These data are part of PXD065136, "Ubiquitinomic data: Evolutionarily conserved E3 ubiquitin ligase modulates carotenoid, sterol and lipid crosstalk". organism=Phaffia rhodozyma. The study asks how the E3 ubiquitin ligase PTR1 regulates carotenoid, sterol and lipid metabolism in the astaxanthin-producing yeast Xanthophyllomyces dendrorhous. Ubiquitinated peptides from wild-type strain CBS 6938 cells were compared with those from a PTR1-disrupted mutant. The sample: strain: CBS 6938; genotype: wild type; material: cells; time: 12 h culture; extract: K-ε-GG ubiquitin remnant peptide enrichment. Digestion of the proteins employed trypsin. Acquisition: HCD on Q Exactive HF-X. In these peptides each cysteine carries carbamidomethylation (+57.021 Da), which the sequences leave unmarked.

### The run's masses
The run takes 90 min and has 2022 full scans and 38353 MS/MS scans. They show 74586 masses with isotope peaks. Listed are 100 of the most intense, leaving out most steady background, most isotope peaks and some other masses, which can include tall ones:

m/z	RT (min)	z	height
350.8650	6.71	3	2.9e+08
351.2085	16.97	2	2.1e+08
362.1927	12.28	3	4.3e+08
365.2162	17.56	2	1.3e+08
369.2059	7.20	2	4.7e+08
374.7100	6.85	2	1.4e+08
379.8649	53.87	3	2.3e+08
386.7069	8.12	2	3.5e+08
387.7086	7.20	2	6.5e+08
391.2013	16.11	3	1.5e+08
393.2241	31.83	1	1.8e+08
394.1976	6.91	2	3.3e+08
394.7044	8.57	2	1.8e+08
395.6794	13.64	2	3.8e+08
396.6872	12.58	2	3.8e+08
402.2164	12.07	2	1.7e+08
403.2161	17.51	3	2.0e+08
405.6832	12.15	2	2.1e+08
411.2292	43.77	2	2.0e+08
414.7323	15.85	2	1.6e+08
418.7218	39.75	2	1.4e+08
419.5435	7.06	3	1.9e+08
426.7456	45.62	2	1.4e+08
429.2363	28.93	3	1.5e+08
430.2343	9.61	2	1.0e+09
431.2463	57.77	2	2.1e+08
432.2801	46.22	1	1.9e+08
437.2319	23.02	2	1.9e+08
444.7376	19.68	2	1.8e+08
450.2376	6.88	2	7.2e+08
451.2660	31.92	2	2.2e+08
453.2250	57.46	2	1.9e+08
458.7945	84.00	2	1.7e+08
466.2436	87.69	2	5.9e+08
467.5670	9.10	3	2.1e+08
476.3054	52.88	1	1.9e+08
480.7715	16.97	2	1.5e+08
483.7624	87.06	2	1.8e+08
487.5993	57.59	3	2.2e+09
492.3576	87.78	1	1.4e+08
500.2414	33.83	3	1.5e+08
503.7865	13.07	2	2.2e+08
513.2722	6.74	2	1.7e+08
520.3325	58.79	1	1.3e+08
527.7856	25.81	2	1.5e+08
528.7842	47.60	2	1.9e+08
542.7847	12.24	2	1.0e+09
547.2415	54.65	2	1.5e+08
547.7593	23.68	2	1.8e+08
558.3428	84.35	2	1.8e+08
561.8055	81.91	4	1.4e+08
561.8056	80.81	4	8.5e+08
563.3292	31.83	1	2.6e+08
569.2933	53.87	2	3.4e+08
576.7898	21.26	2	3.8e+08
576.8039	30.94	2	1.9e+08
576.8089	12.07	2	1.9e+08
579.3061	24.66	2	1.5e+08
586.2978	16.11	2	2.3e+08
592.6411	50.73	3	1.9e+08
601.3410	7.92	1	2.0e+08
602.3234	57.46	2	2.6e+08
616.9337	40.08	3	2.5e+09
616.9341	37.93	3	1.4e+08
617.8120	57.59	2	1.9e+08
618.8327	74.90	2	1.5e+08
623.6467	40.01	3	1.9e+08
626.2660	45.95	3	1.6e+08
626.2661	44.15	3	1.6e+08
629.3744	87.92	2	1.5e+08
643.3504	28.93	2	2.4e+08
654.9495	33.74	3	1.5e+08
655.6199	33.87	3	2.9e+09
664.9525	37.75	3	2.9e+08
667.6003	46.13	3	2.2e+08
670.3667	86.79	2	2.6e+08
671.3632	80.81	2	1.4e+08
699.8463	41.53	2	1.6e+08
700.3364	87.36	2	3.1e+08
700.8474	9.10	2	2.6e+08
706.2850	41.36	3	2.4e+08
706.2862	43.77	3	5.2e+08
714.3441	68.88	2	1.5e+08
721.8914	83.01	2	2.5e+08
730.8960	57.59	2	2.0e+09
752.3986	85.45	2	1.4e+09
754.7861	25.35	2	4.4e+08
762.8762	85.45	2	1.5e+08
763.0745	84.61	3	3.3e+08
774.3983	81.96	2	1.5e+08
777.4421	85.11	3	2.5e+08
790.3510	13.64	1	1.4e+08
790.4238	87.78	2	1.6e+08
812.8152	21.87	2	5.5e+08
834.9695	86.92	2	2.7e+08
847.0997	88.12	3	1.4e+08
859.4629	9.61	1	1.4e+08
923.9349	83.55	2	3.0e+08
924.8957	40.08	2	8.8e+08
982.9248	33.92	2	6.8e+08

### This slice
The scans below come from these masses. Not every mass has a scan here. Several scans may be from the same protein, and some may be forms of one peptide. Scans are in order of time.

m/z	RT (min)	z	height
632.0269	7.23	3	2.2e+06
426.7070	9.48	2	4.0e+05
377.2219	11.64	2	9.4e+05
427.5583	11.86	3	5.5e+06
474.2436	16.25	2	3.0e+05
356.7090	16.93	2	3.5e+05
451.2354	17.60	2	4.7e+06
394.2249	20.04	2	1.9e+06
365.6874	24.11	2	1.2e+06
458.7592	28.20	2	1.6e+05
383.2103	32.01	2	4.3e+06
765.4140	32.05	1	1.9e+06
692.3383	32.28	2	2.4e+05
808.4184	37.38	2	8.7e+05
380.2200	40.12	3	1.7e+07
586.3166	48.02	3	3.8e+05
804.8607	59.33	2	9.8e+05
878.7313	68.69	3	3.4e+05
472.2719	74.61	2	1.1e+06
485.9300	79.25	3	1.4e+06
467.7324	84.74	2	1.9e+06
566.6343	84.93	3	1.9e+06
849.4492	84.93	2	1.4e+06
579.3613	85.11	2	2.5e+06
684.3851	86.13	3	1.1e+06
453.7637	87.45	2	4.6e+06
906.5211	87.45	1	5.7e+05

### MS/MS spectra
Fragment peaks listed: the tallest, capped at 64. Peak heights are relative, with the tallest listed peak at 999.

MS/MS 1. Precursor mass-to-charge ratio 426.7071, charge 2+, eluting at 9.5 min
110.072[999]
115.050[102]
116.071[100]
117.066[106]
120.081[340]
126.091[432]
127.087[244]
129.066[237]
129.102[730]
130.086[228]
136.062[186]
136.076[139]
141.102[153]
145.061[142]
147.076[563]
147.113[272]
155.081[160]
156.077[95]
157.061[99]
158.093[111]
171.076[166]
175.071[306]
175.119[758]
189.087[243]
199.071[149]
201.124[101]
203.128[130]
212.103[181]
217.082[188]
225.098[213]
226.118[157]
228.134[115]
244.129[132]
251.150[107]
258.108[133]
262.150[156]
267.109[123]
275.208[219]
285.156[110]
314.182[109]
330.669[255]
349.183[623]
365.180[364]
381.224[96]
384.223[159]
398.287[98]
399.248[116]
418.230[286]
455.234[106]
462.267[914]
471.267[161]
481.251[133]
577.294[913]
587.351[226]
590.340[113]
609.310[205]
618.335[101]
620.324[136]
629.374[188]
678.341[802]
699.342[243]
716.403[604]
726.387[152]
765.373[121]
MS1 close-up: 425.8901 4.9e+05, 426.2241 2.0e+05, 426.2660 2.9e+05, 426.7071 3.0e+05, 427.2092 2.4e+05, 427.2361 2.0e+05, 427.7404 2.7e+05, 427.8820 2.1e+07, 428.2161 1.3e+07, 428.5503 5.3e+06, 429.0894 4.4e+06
Proposed peptide: SSTDLSSR (confidence 0.99)
Source protein: Predicted metal-binding protein (A0A0F7SPG7, Phaffia rhodozyma)
Peak labels: a2 at 147.076, b2-H2O at 157.061, y1-NH3 at 158.093, b2 at 175.071, y1 at 175.119, b3-H2O at 258.108, y2 at 262.150, y6-H2O 2+ at 330.669, y3 at 349.183, y4 at 462.267, y5 at 577.294, y6 at 678.341, y7 at 765.373

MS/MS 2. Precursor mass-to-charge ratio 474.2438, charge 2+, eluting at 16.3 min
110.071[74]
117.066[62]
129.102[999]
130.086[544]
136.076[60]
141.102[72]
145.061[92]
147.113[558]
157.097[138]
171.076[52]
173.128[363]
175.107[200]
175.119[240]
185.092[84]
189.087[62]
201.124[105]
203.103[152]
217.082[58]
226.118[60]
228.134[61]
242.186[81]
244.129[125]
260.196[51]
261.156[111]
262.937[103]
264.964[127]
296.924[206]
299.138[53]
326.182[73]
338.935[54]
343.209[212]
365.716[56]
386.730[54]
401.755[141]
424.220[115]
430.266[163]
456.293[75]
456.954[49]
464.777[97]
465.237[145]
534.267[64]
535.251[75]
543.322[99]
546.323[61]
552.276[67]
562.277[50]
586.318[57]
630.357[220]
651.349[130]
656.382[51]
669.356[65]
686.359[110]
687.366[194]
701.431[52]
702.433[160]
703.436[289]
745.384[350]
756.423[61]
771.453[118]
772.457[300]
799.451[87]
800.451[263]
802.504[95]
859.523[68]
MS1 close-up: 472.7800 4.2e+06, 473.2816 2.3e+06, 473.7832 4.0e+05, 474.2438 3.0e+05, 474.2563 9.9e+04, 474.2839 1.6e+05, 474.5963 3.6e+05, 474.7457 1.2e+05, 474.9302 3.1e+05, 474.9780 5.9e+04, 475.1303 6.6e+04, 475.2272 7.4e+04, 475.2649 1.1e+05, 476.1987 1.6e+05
Proposed peptide: TTDSSIPAR (confidence 0.99)
Source protein: HECT-type E3 ubiquitin transferase (A0A0F7SV33, Phaffia rhodozyma)
Peak labels: a2 at 175.107, y1 at 175.119, b2-H2O at 185.092, b2 at 203.103, y3-NH3 at 326.182, y3 at 343.209, y4 at 456.293, prec-H2O 2+ at 465.237, y5 at 543.322, y6 at 630.357, y7 at 745.384

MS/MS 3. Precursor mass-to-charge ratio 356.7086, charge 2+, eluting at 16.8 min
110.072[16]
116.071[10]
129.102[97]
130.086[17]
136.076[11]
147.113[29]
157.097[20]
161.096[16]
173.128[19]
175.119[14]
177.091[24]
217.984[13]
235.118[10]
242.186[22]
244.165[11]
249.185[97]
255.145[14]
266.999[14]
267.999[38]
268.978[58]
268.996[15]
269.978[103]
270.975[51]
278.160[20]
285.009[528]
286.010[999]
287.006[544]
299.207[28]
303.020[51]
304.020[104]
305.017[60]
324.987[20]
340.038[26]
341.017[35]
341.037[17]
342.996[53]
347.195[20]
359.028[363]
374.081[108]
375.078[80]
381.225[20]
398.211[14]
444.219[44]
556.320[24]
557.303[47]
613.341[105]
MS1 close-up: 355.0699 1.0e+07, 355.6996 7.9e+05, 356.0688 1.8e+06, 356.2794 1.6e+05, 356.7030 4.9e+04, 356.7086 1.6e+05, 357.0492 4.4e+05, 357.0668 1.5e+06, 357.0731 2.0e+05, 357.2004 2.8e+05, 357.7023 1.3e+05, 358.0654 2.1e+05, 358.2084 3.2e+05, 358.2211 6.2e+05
Proposed peptide: VGGLNPR (confidence 0.90)
Source protein: Predicted metal-binding protein (A0A0F7SPG7, Phaffia rhodozyma)
Peak labels: a2 at 129.102, b2 at 157.097, y1 at 175.119, y2-NH3 at 255.145, y5 at 556.320, y6 at 613.341

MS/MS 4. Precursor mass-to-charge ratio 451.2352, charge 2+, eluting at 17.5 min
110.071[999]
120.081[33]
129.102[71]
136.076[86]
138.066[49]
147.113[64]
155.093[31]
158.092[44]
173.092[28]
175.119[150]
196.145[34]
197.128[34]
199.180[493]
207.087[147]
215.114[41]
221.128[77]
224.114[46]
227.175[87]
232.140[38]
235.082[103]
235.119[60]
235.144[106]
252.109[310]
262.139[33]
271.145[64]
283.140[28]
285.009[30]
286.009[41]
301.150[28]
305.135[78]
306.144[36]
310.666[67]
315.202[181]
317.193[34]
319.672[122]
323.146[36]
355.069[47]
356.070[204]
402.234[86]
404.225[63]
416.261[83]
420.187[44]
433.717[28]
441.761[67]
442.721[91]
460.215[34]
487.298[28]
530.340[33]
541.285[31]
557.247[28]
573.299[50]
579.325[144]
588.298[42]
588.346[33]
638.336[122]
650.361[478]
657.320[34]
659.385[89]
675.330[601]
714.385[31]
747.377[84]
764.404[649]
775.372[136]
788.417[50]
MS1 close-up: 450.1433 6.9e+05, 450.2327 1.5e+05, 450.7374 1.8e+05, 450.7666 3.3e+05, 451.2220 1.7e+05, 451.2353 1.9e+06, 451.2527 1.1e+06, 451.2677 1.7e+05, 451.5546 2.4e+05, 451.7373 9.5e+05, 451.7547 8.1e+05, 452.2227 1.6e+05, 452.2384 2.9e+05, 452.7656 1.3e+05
Proposed peptide: HNAYAIGR (confidence 0.99)
Source protein: Armadillo/beta-catenin-like repeat-containing protein (A0A0F7SRM0, Phaffia rhodozyma)
Peak labels: imm(H) at 110.071, imm(Y) at 136.076, y1-NH3 at 158.092, y1 at 175.119, y2-NH3 at 215.114, a2 at 224.114, y2 at 232.140, b2-NH3 at 235.082, b2 at 252.109, b3-H2O at 305.135, int. AYA at 306.144, b3 at 323.146, y4 at 416.261, int. NAYA at 420.187, prec-NH3 2+ at 442.721, b5 at 557.247, y5 at 579.325, y6 at 650.361, y7-NH3 at 747.377, y7 at 764.404
Likely also present: LISGESPAK/2 at m/z 451.25, with y1 at 147.113, b2 at 227.175, y3 at 315.202, y4 at 402.234, y6 at 588.298, y7 at 675.330, y8 at 788.417

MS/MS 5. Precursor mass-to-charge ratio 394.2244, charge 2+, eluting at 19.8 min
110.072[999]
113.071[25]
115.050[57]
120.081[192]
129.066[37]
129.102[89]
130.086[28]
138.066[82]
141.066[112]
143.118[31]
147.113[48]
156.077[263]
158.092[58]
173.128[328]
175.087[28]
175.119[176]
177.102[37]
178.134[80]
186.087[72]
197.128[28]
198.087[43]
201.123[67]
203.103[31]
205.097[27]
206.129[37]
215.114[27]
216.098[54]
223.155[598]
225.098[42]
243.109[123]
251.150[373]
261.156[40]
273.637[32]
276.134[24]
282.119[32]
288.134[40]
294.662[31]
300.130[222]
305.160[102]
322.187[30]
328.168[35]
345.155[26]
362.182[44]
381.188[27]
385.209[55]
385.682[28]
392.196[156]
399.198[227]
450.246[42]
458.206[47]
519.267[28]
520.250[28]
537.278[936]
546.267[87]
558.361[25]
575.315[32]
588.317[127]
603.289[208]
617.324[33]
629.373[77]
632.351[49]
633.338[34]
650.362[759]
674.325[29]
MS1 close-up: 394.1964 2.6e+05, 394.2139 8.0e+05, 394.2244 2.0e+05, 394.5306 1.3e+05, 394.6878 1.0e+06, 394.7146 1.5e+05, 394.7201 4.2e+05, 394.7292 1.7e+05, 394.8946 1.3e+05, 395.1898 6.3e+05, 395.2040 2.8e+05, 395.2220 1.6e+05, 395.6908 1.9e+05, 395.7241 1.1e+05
Proposed peptide: GNQSLIR (confidence 0.75) / other (confidence 0.25)
Source protein: Rossmann-like alpha/beta/alpha sandwich fold (A0A0F7SJL6, Phaffia rhodozyma), if the peptide is right
Peak labels: y1-NH3 at 158.092, y1 at 175.119, b3-H2O at 282.119, b3 at 300.130

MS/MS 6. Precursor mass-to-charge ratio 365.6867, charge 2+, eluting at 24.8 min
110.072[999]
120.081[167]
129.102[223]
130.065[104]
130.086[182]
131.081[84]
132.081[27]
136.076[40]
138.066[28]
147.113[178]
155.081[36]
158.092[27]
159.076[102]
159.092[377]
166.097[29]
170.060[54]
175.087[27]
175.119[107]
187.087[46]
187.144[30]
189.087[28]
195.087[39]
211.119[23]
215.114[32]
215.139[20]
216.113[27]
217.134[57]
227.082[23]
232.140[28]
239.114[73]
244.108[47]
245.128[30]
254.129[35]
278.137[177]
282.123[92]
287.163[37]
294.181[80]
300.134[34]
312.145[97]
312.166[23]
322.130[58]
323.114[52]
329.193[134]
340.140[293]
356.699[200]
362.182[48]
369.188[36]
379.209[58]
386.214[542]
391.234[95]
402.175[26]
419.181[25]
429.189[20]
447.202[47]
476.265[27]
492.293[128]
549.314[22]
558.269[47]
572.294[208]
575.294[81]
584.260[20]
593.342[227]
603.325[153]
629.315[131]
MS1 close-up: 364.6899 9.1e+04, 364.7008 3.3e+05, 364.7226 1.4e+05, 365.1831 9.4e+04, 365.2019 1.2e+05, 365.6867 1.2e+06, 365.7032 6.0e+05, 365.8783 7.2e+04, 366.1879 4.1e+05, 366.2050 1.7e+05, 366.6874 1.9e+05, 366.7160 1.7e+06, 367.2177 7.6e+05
Proposed peptide: TGWGPGR (confidence 0.99)
Source protein: Rossmann-like alpha/beta/alpha sandwich fold (A0A0F7SJL6, Phaffia rhodozyma)
Peak labels: a2 at 131.081, y1-NH3 at 158.092, b2 at 159.076, imm(W) at 159.092, y1 at 175.119, y2-NH3 at 215.114, y2 at 232.140, y5-NH3 2+ at 278.137, y3-NH3 at 312.166, y3 at 329.193, y4-NH3 at 369.188, y4 at 386.214, b4 at 402.175, y5 at 572.294, y6 at 629.315

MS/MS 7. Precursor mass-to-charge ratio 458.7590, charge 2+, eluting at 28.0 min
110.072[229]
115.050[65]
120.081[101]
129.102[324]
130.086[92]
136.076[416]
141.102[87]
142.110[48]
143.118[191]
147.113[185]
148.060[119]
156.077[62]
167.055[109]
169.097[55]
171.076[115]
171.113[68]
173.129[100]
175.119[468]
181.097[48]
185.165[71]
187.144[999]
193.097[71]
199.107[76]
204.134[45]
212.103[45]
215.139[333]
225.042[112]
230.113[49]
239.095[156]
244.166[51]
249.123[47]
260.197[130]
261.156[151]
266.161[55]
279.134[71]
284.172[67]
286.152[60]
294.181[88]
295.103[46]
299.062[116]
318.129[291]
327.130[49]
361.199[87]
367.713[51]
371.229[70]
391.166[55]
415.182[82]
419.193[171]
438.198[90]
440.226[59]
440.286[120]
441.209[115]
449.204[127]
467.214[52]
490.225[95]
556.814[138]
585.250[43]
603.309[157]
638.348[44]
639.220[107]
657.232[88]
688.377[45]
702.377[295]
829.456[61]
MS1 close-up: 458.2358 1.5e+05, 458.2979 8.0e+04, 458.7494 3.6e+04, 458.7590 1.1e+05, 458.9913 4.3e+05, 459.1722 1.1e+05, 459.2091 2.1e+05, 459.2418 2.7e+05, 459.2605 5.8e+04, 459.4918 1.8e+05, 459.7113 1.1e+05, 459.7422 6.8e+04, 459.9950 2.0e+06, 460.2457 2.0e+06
Proposed peptide: TLVLNDNK (confidence 0.98)
Source protein: Rossmann-like alpha/beta/alpha sandwich fold (A0A0F7SJL6, Phaffia rhodozyma)
Peak labels: y1-H2O at 129.102, y1-NH3 at 130.086, y1 at 147.113, a2 at 187.144, b2 at 215.139, y2 at 261.156, int. LVLN at 440.286, y4 at 490.225, y5 at 603.309, b6-H2O at 638.348, y6 at 702.377

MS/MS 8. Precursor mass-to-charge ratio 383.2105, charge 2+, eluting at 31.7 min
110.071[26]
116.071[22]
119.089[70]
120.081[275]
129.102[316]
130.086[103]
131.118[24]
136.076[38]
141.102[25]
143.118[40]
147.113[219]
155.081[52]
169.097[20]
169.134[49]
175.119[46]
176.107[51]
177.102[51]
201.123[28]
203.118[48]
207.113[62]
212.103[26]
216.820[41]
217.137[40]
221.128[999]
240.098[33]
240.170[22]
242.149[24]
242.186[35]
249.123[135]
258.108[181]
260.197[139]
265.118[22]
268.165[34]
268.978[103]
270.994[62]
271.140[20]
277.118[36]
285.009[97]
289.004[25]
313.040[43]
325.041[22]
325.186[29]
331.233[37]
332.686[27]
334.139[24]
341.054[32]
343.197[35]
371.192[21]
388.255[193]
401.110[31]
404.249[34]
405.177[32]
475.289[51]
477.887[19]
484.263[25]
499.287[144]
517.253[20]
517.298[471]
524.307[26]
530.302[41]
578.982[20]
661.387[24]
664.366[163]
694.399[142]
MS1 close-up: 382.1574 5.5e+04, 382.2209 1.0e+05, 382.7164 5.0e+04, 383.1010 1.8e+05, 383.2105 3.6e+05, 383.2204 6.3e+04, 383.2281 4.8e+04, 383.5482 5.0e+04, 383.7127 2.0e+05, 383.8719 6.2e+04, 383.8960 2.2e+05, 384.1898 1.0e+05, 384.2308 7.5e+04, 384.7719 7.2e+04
Proposed peptide: TFEGALK (confidence 0.99)
Source protein: Predicted metal-binding protein (A0A0F7SPG7, Phaffia rhodozyma)
Peak labels: imm(F) at 120.081, y1-H2O at 129.102, y1-NH3 at 130.086, y1 at 147.113, a2 at 221.128, int. EGA-H2O at 240.098, int. GAL at 242.149, y2-H2O at 242.186, b2 at 249.123, int. EGA at 258.108, y2 at 260.197, int. FE at 277.118, y3 at 331.233, y6 2+ at 332.686, int. FEG at 334.139, int. EGAL at 371.192, y4 at 388.255, int. FEGA at 405.177, y5-H2O at 499.287, y5 at 517.298, y6 at 664.366

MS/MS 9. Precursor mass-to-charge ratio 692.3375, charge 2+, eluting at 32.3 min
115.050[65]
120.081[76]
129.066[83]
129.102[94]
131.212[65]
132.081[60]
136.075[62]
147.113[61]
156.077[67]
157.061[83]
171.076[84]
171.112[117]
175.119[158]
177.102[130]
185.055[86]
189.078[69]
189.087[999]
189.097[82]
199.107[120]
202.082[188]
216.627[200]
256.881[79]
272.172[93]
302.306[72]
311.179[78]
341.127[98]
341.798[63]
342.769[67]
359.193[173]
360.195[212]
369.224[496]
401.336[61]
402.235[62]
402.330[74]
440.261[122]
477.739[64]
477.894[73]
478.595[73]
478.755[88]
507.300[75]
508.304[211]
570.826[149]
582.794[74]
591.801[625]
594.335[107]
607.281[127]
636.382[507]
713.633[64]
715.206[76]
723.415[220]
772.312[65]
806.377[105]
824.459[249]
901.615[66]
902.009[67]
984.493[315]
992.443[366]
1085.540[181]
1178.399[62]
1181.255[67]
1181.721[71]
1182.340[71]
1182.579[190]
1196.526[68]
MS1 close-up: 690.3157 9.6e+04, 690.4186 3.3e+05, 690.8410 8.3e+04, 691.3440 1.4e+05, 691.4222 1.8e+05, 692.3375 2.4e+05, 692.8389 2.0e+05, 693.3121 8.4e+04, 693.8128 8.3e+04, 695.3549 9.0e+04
Proposed peptide: SNPTCTSPVAPPR (confidence 0.99)
Source protein: Rossmann-like alpha/beta/alpha sandwich fold (A0A0F7SJL6, Phaffia rhodozyma)
Peak labels: y1 at 175.119, b2-NH3 at 185.055, b2 at 202.082, y2 at 272.172, y3 at 369.224, y4 at 440.261, y11-H2O 2+ at 582.794, y11 2+ at 591.801, y6 at 636.382, y7 at 723.415, y8 at 824.459, y9 at 984.493, y10 at 1085.540

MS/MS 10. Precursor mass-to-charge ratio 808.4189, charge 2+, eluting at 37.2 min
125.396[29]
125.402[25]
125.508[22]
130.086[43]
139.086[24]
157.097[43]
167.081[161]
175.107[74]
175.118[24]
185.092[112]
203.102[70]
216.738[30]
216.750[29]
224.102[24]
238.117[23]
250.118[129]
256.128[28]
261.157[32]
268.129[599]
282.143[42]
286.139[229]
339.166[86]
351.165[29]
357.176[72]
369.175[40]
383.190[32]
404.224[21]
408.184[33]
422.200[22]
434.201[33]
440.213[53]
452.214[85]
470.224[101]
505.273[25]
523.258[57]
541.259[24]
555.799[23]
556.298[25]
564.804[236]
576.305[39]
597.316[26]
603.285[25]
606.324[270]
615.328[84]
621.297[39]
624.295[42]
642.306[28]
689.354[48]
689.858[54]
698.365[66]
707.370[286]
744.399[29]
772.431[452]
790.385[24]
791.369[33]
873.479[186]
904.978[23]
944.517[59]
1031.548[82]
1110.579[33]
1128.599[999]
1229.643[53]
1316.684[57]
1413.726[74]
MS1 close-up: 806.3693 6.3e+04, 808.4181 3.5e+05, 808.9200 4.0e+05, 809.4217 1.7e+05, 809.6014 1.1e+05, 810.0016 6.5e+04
Proposed peptide: TTPSTPSATPVATAASR (confidence 0.99)
Source protein: HECT-type E3 ubiquitin transferase (A0A0F7SV33, Phaffia rhodozyma)
Peak labels: a2 at 175.107, y1 at 175.118, b2-H2O at 185.092, b2 at 203.102, int. PSA-H2O at 238.117, int. PSA at 256.128, int. TPS-H2O at 268.129, b3-H2O at 282.143, int. TPS at 286.139, int. TPSA at 357.176, b4-H2O at 369.175, int. PSTP at 383.190, y4 at 404.224, b5-H2O at 470.224, y5 at 505.273, int. PSTPSA at 541.259, y12-H2O 2+ at 555.799, y12-H2O 2+ isotope at 556.298, y12 2+ at 564.804, y6 at 576.305, y13-H2O 2+ at 606.324, y13 2+ at 615.328, y15-H2O 2+ at 698.365, y15 2+ at 707.370, y8 at 772.431, y9 at 873.479, y10 at 944.517, y11 at 1031.548, y12 at 1128.599, y13 at 1229.643, y14 at 1316.684, y15 at 1413.726

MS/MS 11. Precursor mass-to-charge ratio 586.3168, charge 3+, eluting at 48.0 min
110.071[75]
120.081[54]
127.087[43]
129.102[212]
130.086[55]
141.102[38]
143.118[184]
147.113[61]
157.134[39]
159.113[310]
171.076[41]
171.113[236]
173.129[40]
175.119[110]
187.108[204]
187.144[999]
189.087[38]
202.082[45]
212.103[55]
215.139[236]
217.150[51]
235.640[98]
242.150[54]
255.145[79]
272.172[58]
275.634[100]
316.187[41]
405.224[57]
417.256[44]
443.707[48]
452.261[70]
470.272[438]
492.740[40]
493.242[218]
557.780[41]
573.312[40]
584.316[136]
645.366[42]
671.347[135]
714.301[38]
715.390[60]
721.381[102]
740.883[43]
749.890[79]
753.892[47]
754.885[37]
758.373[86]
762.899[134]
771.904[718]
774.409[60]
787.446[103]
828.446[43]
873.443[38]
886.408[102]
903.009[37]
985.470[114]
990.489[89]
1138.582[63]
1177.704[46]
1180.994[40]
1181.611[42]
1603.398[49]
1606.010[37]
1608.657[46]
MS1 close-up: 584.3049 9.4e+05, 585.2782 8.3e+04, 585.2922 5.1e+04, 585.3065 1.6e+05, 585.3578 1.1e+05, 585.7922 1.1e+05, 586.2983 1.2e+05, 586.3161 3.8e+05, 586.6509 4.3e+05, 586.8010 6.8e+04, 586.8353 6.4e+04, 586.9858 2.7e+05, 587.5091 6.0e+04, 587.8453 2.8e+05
Proposed peptide: TLTFRPAPTTSNPTPR (confidence 0.99)
Source protein: Armadillo/beta-catenin-like repeat-containing protein (A0A0F7SRM0, Phaffia rhodozyma)
Peak labels: imm(F) at 120.081, int. TS-H2O at 171.076, y1 at 175.119, a2 at 187.144, int. TS at 189.087, int. SN at 202.082, int. NP at 212.103, b2 at 215.139, y4 2+ at 235.640, y2-NH3 at 255.145, y2 at 272.172, b3 at 316.187, int. TFR at 405.224, y4-H2O at 452.261, y4 at 470.272, y5 at 584.316, y6 at 671.347, y13 2+ at 721.381, y14-H2O 2+ at 762.899, y14 2+ at 771.904, b7 at 787.446, y15 2+ at 828.446, y8 at 873.443, y11 at 1138.582

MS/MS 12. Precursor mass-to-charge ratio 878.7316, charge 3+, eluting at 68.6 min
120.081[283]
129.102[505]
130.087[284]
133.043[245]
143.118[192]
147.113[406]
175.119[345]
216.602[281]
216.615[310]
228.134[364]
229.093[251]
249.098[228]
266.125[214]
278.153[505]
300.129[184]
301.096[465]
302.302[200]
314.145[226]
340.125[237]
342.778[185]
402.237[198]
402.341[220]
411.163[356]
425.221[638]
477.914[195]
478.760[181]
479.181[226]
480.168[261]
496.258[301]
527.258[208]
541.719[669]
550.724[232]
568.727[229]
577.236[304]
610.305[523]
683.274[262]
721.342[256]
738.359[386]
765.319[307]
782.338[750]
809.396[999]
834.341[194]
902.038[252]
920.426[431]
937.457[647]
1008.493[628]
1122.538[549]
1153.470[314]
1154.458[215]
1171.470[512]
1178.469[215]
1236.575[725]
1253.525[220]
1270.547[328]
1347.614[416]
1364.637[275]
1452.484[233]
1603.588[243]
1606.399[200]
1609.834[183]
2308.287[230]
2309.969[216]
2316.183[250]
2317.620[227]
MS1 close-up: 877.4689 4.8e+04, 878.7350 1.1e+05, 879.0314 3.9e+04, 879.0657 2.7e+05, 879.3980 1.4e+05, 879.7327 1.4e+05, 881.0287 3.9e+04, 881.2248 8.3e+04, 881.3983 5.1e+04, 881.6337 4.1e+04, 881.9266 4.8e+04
Proposed peptide: QHACWVCGTAVQNNAQAQNAFMK (confidence 0.99)
Source protein: Armadillo/beta-catenin-like repeat-containing protein (A0A0F7SRM0, Phaffia rhodozyma)
Peak labels: imm(F) at 120.081, y1-H2O at 129.102, y1-NH3 at 130.087, imm(C(cam)) at 133.043, y1 at 147.113, int. VQ at 228.134, int. NN at 229.093, b4 2+ at 249.098, b2 at 266.125, y2 at 278.153, int. NNA at 300.129, int. NAQ at 314.145, y3 at 425.221, b4-H2O at 479.181, b4-NH3 at 480.168, y4 at 496.258, b9-H2O 2+ at 541.719, b9 2+ at 550.724, b10-H2O 2+ at 577.236, y5 at 610.305, b5 at 683.274, y6 at 738.359, b6-NH3 at 765.319, b6 at 782.338, y7 at 809.396, y8-NH3 at 920.426, y8 at 937.457, y9 at 1008.493, y10 at 1122.538, b10-H2O at 1153.470, b10-NH3 at 1154.458, b10 at 1171.470, y11 at 1236.575, b11-NH3 at 1253.525, b11 at 1270.547, y12-NH3 at 1347.614, y12 at 1364.637

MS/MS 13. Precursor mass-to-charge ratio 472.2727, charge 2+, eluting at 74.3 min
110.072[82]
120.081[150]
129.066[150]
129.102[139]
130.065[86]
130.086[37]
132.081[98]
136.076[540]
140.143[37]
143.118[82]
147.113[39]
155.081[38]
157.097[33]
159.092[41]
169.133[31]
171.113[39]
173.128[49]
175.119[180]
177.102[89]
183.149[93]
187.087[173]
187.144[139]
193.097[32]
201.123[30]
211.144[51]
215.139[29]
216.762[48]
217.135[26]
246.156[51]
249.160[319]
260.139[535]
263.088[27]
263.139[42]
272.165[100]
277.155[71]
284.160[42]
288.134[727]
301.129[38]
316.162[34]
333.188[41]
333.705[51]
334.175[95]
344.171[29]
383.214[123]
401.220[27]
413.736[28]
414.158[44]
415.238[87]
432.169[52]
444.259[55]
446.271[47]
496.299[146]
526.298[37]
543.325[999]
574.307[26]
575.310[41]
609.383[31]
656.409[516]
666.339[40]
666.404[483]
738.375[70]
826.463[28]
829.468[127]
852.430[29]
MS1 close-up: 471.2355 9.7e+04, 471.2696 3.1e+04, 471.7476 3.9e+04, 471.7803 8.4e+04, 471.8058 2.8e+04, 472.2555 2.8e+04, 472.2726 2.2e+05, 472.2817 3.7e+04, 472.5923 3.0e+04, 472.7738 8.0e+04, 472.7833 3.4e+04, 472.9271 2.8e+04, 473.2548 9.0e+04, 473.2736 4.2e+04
Proposed peptide: TWLPLSAR (confidence 0.99)
Source protein: Histone H3 (Lys4) methyltransferase complex, subunit CPS60/ASH2/BRE2 (A0A0F7SQX7, Phaffia rhodozyma)
Peak labels: imm(W) at 159.092, int. LS-CO at 173.128, y1 at 175.119, int. LP-CO at 183.149, int. LS at 201.123, int. LP at 211.144, y2 at 246.156, a2 at 260.139, y5 2+ at 272.165, b2 at 288.134, y3-NH3 at 316.162, y3 at 333.188, b3 at 401.220, y4 at 446.271, y5-NH3 at 526.298, y5 at 543.325, y6 at 656.409

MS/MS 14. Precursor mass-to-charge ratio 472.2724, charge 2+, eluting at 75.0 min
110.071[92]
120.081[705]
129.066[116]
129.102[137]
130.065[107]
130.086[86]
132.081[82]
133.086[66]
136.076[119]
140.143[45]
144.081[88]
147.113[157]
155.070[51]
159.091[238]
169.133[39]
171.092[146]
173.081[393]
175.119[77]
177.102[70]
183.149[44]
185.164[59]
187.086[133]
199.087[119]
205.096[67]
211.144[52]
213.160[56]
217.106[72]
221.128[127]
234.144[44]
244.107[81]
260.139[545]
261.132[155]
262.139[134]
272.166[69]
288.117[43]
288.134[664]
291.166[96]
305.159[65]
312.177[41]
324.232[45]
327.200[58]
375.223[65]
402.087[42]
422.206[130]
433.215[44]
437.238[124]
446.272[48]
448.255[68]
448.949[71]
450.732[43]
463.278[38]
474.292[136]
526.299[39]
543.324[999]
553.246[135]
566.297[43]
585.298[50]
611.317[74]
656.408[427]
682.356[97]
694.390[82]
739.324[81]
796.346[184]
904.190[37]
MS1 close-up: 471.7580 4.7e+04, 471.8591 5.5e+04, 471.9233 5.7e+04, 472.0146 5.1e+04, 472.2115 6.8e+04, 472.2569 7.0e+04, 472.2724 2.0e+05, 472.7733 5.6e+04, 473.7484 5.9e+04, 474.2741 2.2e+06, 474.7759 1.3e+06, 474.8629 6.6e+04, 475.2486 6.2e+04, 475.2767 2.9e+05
The same precursor as scan 13. Recurring here: that scan's b2, y1, y4, y5, y5 2+ and y6.
Proposed peptide: TWLPLSAR (confidence 0.95)
Source protein: Histone H3 (Lys4) methyltransferase complex, subunit CPS60/ASH2/BRE2 (A0A0F7SQX7, Phaffia rhodozyma)
Peak labels: imm(W) at 159.091, y1 at 175.119, a2 at 260.139, y5 2+ at 272.166, b2 at 288.134, y4 at 446.272, y5-NH3 at 526.299, y5 at 543.324, y6 at 656.408

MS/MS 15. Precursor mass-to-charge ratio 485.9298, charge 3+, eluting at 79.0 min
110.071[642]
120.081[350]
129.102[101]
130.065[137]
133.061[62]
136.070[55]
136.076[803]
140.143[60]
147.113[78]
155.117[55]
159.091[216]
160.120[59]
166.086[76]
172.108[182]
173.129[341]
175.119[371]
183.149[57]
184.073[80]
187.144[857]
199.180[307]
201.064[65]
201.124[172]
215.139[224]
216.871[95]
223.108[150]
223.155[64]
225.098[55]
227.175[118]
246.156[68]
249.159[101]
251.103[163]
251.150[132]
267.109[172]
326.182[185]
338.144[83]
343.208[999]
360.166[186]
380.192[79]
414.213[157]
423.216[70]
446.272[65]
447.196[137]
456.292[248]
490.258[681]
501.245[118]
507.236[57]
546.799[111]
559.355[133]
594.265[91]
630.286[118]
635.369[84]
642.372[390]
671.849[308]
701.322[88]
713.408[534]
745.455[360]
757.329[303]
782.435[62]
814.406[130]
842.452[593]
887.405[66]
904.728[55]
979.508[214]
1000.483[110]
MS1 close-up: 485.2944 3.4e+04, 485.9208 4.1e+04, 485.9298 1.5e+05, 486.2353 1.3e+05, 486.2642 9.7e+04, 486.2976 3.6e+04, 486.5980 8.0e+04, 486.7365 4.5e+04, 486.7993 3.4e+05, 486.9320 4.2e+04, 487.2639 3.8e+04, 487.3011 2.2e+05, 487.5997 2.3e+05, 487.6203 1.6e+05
Proposed peptide: LSYLHEAWLPAR (confidence 0.99)
Source protein: Predicted metal-binding protein (A0A0F7SPG7, Phaffia rhodozyma)
Peak labels: imm(H) at 110.071, imm(Y) at 136.076, imm(W) at 159.091, y3 2+ at 172.108, a2 at 173.129, y1 at 175.119, b2 at 201.124, int. SY-CO at 223.108, int. LH-CO at 223.155, y2 at 246.156, int. SY at 251.103, int. LH at 251.150, int. HE at 267.109, y3-NH3 at 326.182, int. HEA at 338.144, y3 at 343.208, int. LHE at 380.192, int. YLH at 414.213, y4 at 456.292, y8 2+ at 490.258, int. SYLH at 501.245, y9 2+ at 546.799, y5 at 642.372, y11 2+ at 671.849, y6 at 713.408, b7 at 814.406, y7 at 842.452, y8 at 979.508, b8 at 1000.483

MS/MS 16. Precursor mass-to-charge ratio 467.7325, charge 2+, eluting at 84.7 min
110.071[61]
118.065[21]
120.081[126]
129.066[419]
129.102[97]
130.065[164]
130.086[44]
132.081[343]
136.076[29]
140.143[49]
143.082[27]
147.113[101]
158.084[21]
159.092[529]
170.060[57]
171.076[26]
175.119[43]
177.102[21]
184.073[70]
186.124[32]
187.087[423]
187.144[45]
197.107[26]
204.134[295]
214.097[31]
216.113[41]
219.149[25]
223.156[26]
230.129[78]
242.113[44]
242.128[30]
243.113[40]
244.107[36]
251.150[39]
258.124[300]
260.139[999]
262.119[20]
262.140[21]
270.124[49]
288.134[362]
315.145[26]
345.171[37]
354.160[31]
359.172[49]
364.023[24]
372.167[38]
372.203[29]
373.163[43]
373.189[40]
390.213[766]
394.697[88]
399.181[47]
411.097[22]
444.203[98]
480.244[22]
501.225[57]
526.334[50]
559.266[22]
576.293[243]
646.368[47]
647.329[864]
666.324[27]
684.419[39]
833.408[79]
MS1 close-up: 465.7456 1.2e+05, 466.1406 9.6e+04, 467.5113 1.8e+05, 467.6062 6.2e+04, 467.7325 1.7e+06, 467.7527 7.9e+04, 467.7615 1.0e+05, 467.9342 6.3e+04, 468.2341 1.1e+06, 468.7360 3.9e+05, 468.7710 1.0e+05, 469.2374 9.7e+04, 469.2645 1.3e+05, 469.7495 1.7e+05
Proposed peptide: TWAWWGK (confidence 0.99)
Source protein: Mitochondrial escape protein 2 (A0A0F7SNN5, Phaffia rhodozyma)
Peak labels: y1-H2O at 129.102, y1-NH3 at 130.086, y1 at 147.113, imm(W) at 159.092, y2-H2O at 186.124, y2 at 204.134, int. WG-CO at 216.113, int. WA-CO at 230.129, int. WG at 244.107, int. WA at 258.124, a2 at 260.139, b2-H2O at 270.124, b2 at 288.134, int. WW-CO at 345.171, b3 at 359.172, y3-H2O at 372.203, int. WW at 373.163, y3-NH3 at 373.189, y3 at 390.213, int. WAW at 444.203, int. AWWG at 501.225, y4-NH3 at 559.266, y4 at 576.293, y5 at 647.329, y6 at 833.408

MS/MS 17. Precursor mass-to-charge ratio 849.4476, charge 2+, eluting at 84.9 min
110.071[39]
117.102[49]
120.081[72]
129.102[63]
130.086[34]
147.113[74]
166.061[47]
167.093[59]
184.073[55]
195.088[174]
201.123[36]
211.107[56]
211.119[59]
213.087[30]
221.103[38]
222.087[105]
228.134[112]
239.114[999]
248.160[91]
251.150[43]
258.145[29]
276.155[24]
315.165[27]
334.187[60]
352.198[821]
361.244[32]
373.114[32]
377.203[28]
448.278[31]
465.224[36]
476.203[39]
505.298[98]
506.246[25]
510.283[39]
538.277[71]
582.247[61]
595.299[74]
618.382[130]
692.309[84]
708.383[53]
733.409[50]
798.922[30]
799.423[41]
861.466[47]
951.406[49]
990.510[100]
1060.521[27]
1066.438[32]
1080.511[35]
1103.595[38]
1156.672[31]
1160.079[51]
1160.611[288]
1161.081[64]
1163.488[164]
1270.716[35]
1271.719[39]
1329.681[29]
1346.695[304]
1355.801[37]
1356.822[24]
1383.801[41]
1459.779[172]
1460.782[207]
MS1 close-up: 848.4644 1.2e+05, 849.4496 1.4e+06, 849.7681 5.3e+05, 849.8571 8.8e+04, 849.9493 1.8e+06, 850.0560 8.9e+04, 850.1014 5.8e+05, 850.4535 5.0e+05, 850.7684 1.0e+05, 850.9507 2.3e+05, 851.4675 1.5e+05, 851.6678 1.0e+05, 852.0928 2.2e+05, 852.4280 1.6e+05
Proposed peptide: THLWGIEQDLGSLTK (confidence 0.99)
Source protein: Uncharacterized protein (A0A0F7SS03, Phaffia rhodozyma)
Peak labels: imm(H) at 110.071, y1-H2O at 129.102, y1-NH3 at 130.086, y1 at 147.113, int. SL at 201.123, a2 at 211.119, b2-H2O at 221.103, b2 at 239.114, y2 at 248.160, int. HL at 251.150, int. LGS at 258.145, b3-H2O at 334.187, b3 at 352.198, y3 at 361.244, y4 at 448.278, y5 at 505.298, a4 at 510.283, b4 at 538.277, b5 at 595.299, y6 at 618.382, b6 at 708.383, y7 at 733.409, y14 2+ at 798.922, y14 2+ isotope at 799.423, y8 at 861.466, y9 at 990.510, b9 at 1080.511, y10 at 1103.595, y11 at 1160.611, y12 at 1346.695, y13 at 1459.779, y13 isotope at 1460.782

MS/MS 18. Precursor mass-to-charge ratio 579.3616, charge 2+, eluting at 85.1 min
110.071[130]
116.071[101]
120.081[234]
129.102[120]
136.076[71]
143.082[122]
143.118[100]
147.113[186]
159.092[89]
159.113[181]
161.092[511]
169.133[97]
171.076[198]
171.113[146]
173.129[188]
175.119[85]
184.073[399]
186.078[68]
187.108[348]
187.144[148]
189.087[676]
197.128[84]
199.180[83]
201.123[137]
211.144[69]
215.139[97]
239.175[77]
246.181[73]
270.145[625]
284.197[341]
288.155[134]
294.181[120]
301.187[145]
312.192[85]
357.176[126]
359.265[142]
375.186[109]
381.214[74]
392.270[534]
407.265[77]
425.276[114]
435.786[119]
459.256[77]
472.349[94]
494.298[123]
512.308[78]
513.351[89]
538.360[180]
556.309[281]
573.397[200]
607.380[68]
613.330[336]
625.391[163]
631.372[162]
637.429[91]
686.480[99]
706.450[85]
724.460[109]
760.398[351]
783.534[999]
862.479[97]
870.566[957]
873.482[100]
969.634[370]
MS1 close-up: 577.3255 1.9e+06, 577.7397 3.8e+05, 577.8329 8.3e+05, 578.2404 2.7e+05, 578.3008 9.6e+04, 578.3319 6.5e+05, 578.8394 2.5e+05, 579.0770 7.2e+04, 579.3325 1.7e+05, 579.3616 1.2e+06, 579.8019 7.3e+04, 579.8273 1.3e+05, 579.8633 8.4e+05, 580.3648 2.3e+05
Proposed peptide: TSVSPLTILVK (confidence 0.99)
Source protein: HECT-type E3 ubiquitin transferase (A0A0F7SV33, Phaffia rhodozyma)
Peak labels: y1-H2O at 129.102, y1 at 147.113, int. SV-CO at 159.113, a2 at 161.092, b2-H2O at 171.076, int. SV at 187.108, int. LT-CO at 187.144, b2 at 189.087, int. LT-H2O at 197.128, int. PL at 211.144, int. LT at 215.139, y2 at 246.181, b3-H2O at 270.145, b3 at 288.155, int. PLT-H2O at 294.181, int. PLT at 312.192, b4-H2O at 357.176, y3 at 359.265, b4 at 375.186, y7 2+ at 392.270, int. PLTI at 425.276, y8 2+ at 435.786, y4 at 472.349, int. PLTIL at 538.360, y5 at 573.397, int. PLTILV at 637.429, y6 at 686.480, y7 at 783.534, y8 at 870.566, y9 at 969.634

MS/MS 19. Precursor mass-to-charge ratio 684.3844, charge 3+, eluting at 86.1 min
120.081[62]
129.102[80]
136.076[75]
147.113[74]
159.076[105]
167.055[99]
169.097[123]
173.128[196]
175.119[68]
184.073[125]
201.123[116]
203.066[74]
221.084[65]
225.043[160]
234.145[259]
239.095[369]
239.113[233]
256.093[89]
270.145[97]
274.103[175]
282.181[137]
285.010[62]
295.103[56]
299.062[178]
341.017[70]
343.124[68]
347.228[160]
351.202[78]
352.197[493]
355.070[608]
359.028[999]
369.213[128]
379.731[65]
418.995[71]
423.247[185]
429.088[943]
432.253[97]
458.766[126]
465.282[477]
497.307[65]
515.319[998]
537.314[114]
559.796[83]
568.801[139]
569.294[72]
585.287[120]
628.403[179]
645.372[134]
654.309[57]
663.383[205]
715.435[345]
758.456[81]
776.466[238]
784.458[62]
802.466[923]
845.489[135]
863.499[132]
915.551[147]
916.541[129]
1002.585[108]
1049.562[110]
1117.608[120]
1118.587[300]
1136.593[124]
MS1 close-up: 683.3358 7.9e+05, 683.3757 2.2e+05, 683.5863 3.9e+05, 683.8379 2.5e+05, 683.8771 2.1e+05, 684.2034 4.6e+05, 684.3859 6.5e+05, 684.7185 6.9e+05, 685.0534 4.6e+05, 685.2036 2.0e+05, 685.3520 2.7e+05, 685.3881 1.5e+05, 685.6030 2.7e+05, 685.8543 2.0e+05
Proposed peptide: THLLPTLSADSLSSLPALSK (confidence 0.99)
Source protein: Uncharacterized protein (A0A0F7SEU9, Phaffia rhodozyma)
Peak labels: y1-H2O at 129.102, y1 at 147.113, int. SA at 159.076, int. PA at 169.097, y4-NH3 2+ at 201.123, int. DS at 203.066, y2 at 234.145, b2 at 239.113, int. SAD-H2O at 256.093, int. SAD at 274.103, int. LPA at 282.181, y3 at 347.228, b3 at 352.197, int. SLPA at 369.213, b7-H2O 2+ at 379.731, b8-H2O 2+ at 423.247, b8 2+ at 432.253, b9-H2O 2+ at 458.766, b4 at 465.282, y5-H2O at 497.307, y5 at 515.319, b11-H2O 2+ at 559.796, b11 2+ at 568.801, int. PTLSAD at 585.287, y6 at 628.403, b6-H2O at 645.372, b6 at 663.383, y7 at 715.435, b7-H2O at 758.456, b7 at 776.466, y8-H2O at 784.458, y8 at 802.466, b8-H2O at 845.489, b8 at 863.499, y9 at 915.551, y10 at 1002.585, b10 at 1049.562, y11 at 1117.608, b11-H2O at 1118.587, b11 at 1136.593

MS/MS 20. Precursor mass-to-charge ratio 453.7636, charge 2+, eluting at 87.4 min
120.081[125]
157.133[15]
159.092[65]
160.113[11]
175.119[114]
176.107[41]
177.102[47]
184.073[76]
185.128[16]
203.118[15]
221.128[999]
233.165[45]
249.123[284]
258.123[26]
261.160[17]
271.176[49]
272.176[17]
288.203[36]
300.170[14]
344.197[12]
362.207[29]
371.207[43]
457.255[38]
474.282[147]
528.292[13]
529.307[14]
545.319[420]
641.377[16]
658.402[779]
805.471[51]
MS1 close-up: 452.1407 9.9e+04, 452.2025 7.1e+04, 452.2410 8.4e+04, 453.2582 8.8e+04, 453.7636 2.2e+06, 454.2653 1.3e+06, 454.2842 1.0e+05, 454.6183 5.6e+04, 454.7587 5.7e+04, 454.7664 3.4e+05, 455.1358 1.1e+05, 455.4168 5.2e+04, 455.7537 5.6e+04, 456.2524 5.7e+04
Proposed peptide: TFLAWLR (confidence 0.99)
Source protein: DUF202 domain-containing protein (A0A0F7SIG3, Phaffia rhodozyma)
Peak labels: imm(F) at 120.081, int. LA-CO at 157.133, imm(W) at 159.092, y1 at 175.119, int. LA at 185.128, a2 at 221.128, int. FL-CO at 233.165, b2 at 249.123, int. AW at 258.123, int. FL at 261.160, y2-NH3 at 271.176, int. WL-CO at 272.176, y2 at 288.203, int. WL at 300.170, b3-H2O at 344.197, b3 at 362.207, int. LAW at 371.207, y3-NH3 at 457.255, y3 at 474.282, y4-NH3 at 528.292, y4 at 545.319, y5-NH3 at 641.377, y5 at 658.402, y6 at 805.471

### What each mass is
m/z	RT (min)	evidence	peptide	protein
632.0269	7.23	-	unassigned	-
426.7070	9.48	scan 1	SSTDLSSR	Predicted metal-binding protein (A0A0F7SPG7)
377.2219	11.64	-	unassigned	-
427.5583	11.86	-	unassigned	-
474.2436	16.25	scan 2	TTDSSIPAR	HECT-type E3 ubiquitin transferase (A0A0F7SV33)
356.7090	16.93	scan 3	VGGLNPR	Predicted metal-binding protein (A0A0F7SPG7)
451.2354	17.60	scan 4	HNAYAIGR	Armadillo/beta-catenin-like repeat-containing protein (A0A0F7SRM0)
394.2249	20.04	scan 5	GNQSLIR (uncertain)	Rossmann-like alpha/beta/alpha sandwich fold (A0A0F7SJL6), if the peptide is right
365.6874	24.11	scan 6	TGWGPGR	Rossmann-like alpha/beta/alpha sandwich fold (A0A0F7SJL6)
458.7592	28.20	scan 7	TLVLNDNK	Rossmann-like alpha/beta/alpha sandwich fold (A0A0F7SJL6)
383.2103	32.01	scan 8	TFEGALK	Predicted metal-binding protein (A0A0F7SPG7)
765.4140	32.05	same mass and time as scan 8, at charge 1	TFEGALK	Predicted metal-binding protein (A0A0F7SPG7)
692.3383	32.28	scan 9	SNPTCTSPVAPPR	Rossmann-like alpha/beta/alpha sandwich fold (A0A0F7SJL6)
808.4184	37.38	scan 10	TTPSTPSATPVATAASR	HECT-type E3 ubiquitin transferase (A0A0F7SV33)
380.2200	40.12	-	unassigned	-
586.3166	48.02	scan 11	TLTFRPAPTTSNPTPR	Armadillo/beta-catenin-like repeat-containing protein (A0A0F7SRM0)
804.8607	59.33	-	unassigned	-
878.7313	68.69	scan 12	QHACWVCGTAVQNNAQAQNAFMK	Armadillo/beta-catenin-like repeat-containing protein (A0A0F7SRM0)
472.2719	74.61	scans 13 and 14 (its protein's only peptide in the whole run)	TWLPLSAR	Histone H3 (Lys4) methyltransferase complex, subunit CPS60/ASH2/BRE2 (A0A0F7SQX7) (rests on one peptide)
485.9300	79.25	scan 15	LSYLHEAWLPAR	Predicted metal-binding protein (A0A0F7SPG7)
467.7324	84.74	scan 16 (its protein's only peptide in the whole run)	TWAWWGK	Mitochondrial escape protein 2 (A0A0F7SNN5) (rests on one peptide)
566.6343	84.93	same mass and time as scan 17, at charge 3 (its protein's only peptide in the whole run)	THLWGIEQDLGSLTK	Uncharacterized protein (A0A0F7SS03) (rests on one peptide)
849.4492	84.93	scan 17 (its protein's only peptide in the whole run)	THLWGIEQDLGSLTK	Uncharacterized protein (A0A0F7SS03) (rests on one peptide)
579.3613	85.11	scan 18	TSVSPLTILVK	HECT-type E3 ubiquitin transferase (A0A0F7SV33)
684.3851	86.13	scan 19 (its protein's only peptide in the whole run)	THLLPTLSADSLSSLPALSK	Uncharacterized protein (A0A0F7SEU9) (rests on one peptide)
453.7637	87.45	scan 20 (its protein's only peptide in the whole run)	TFLAWLR	DUF202 domain-containing protein (A0A0F7SIG3) (rests on one peptide)
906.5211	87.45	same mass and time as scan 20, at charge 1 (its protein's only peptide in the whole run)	TFLAWLR	DUF202 domain-containing protein (A0A0F7SIG3) (rests on one peptide)

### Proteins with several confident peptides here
- Scans 1, 3, 8 and 15: 4 peptides of Predicted metal-binding protein (A0A0F7SPG7, Phaffia rhodozyma). These scans cover residues 159-173, 202-213 and 326-332 of its 342 residues.
- Scans 2, 10 and 18: 3 peptides of HECT-type E3 ubiquitin transferase (A0A0F7SV33, Phaffia rhodozyma). These scans cover residues 6-14, 1049-1065 and 1208-1218 of its 2162 residues.
- Scans 4, 11 and 12: 3 peptides of Armadillo/beta-catenin-like repeat-containing protein (A0A0F7SRM0, Phaffia rhodozyma). These scans cover residues 114-136, 183-190 and 236-251 of its 388 residues.
- Scans 6, 7 and 9: 3 peptides of Rossmann-like alpha/beta/alpha sandwich fold (A0A0F7SJL6, Phaffia rhodozyma). These scans cover residues 162-174, 736-743 and 833-839 of its 1258 residues. Scan 5 may belong here too.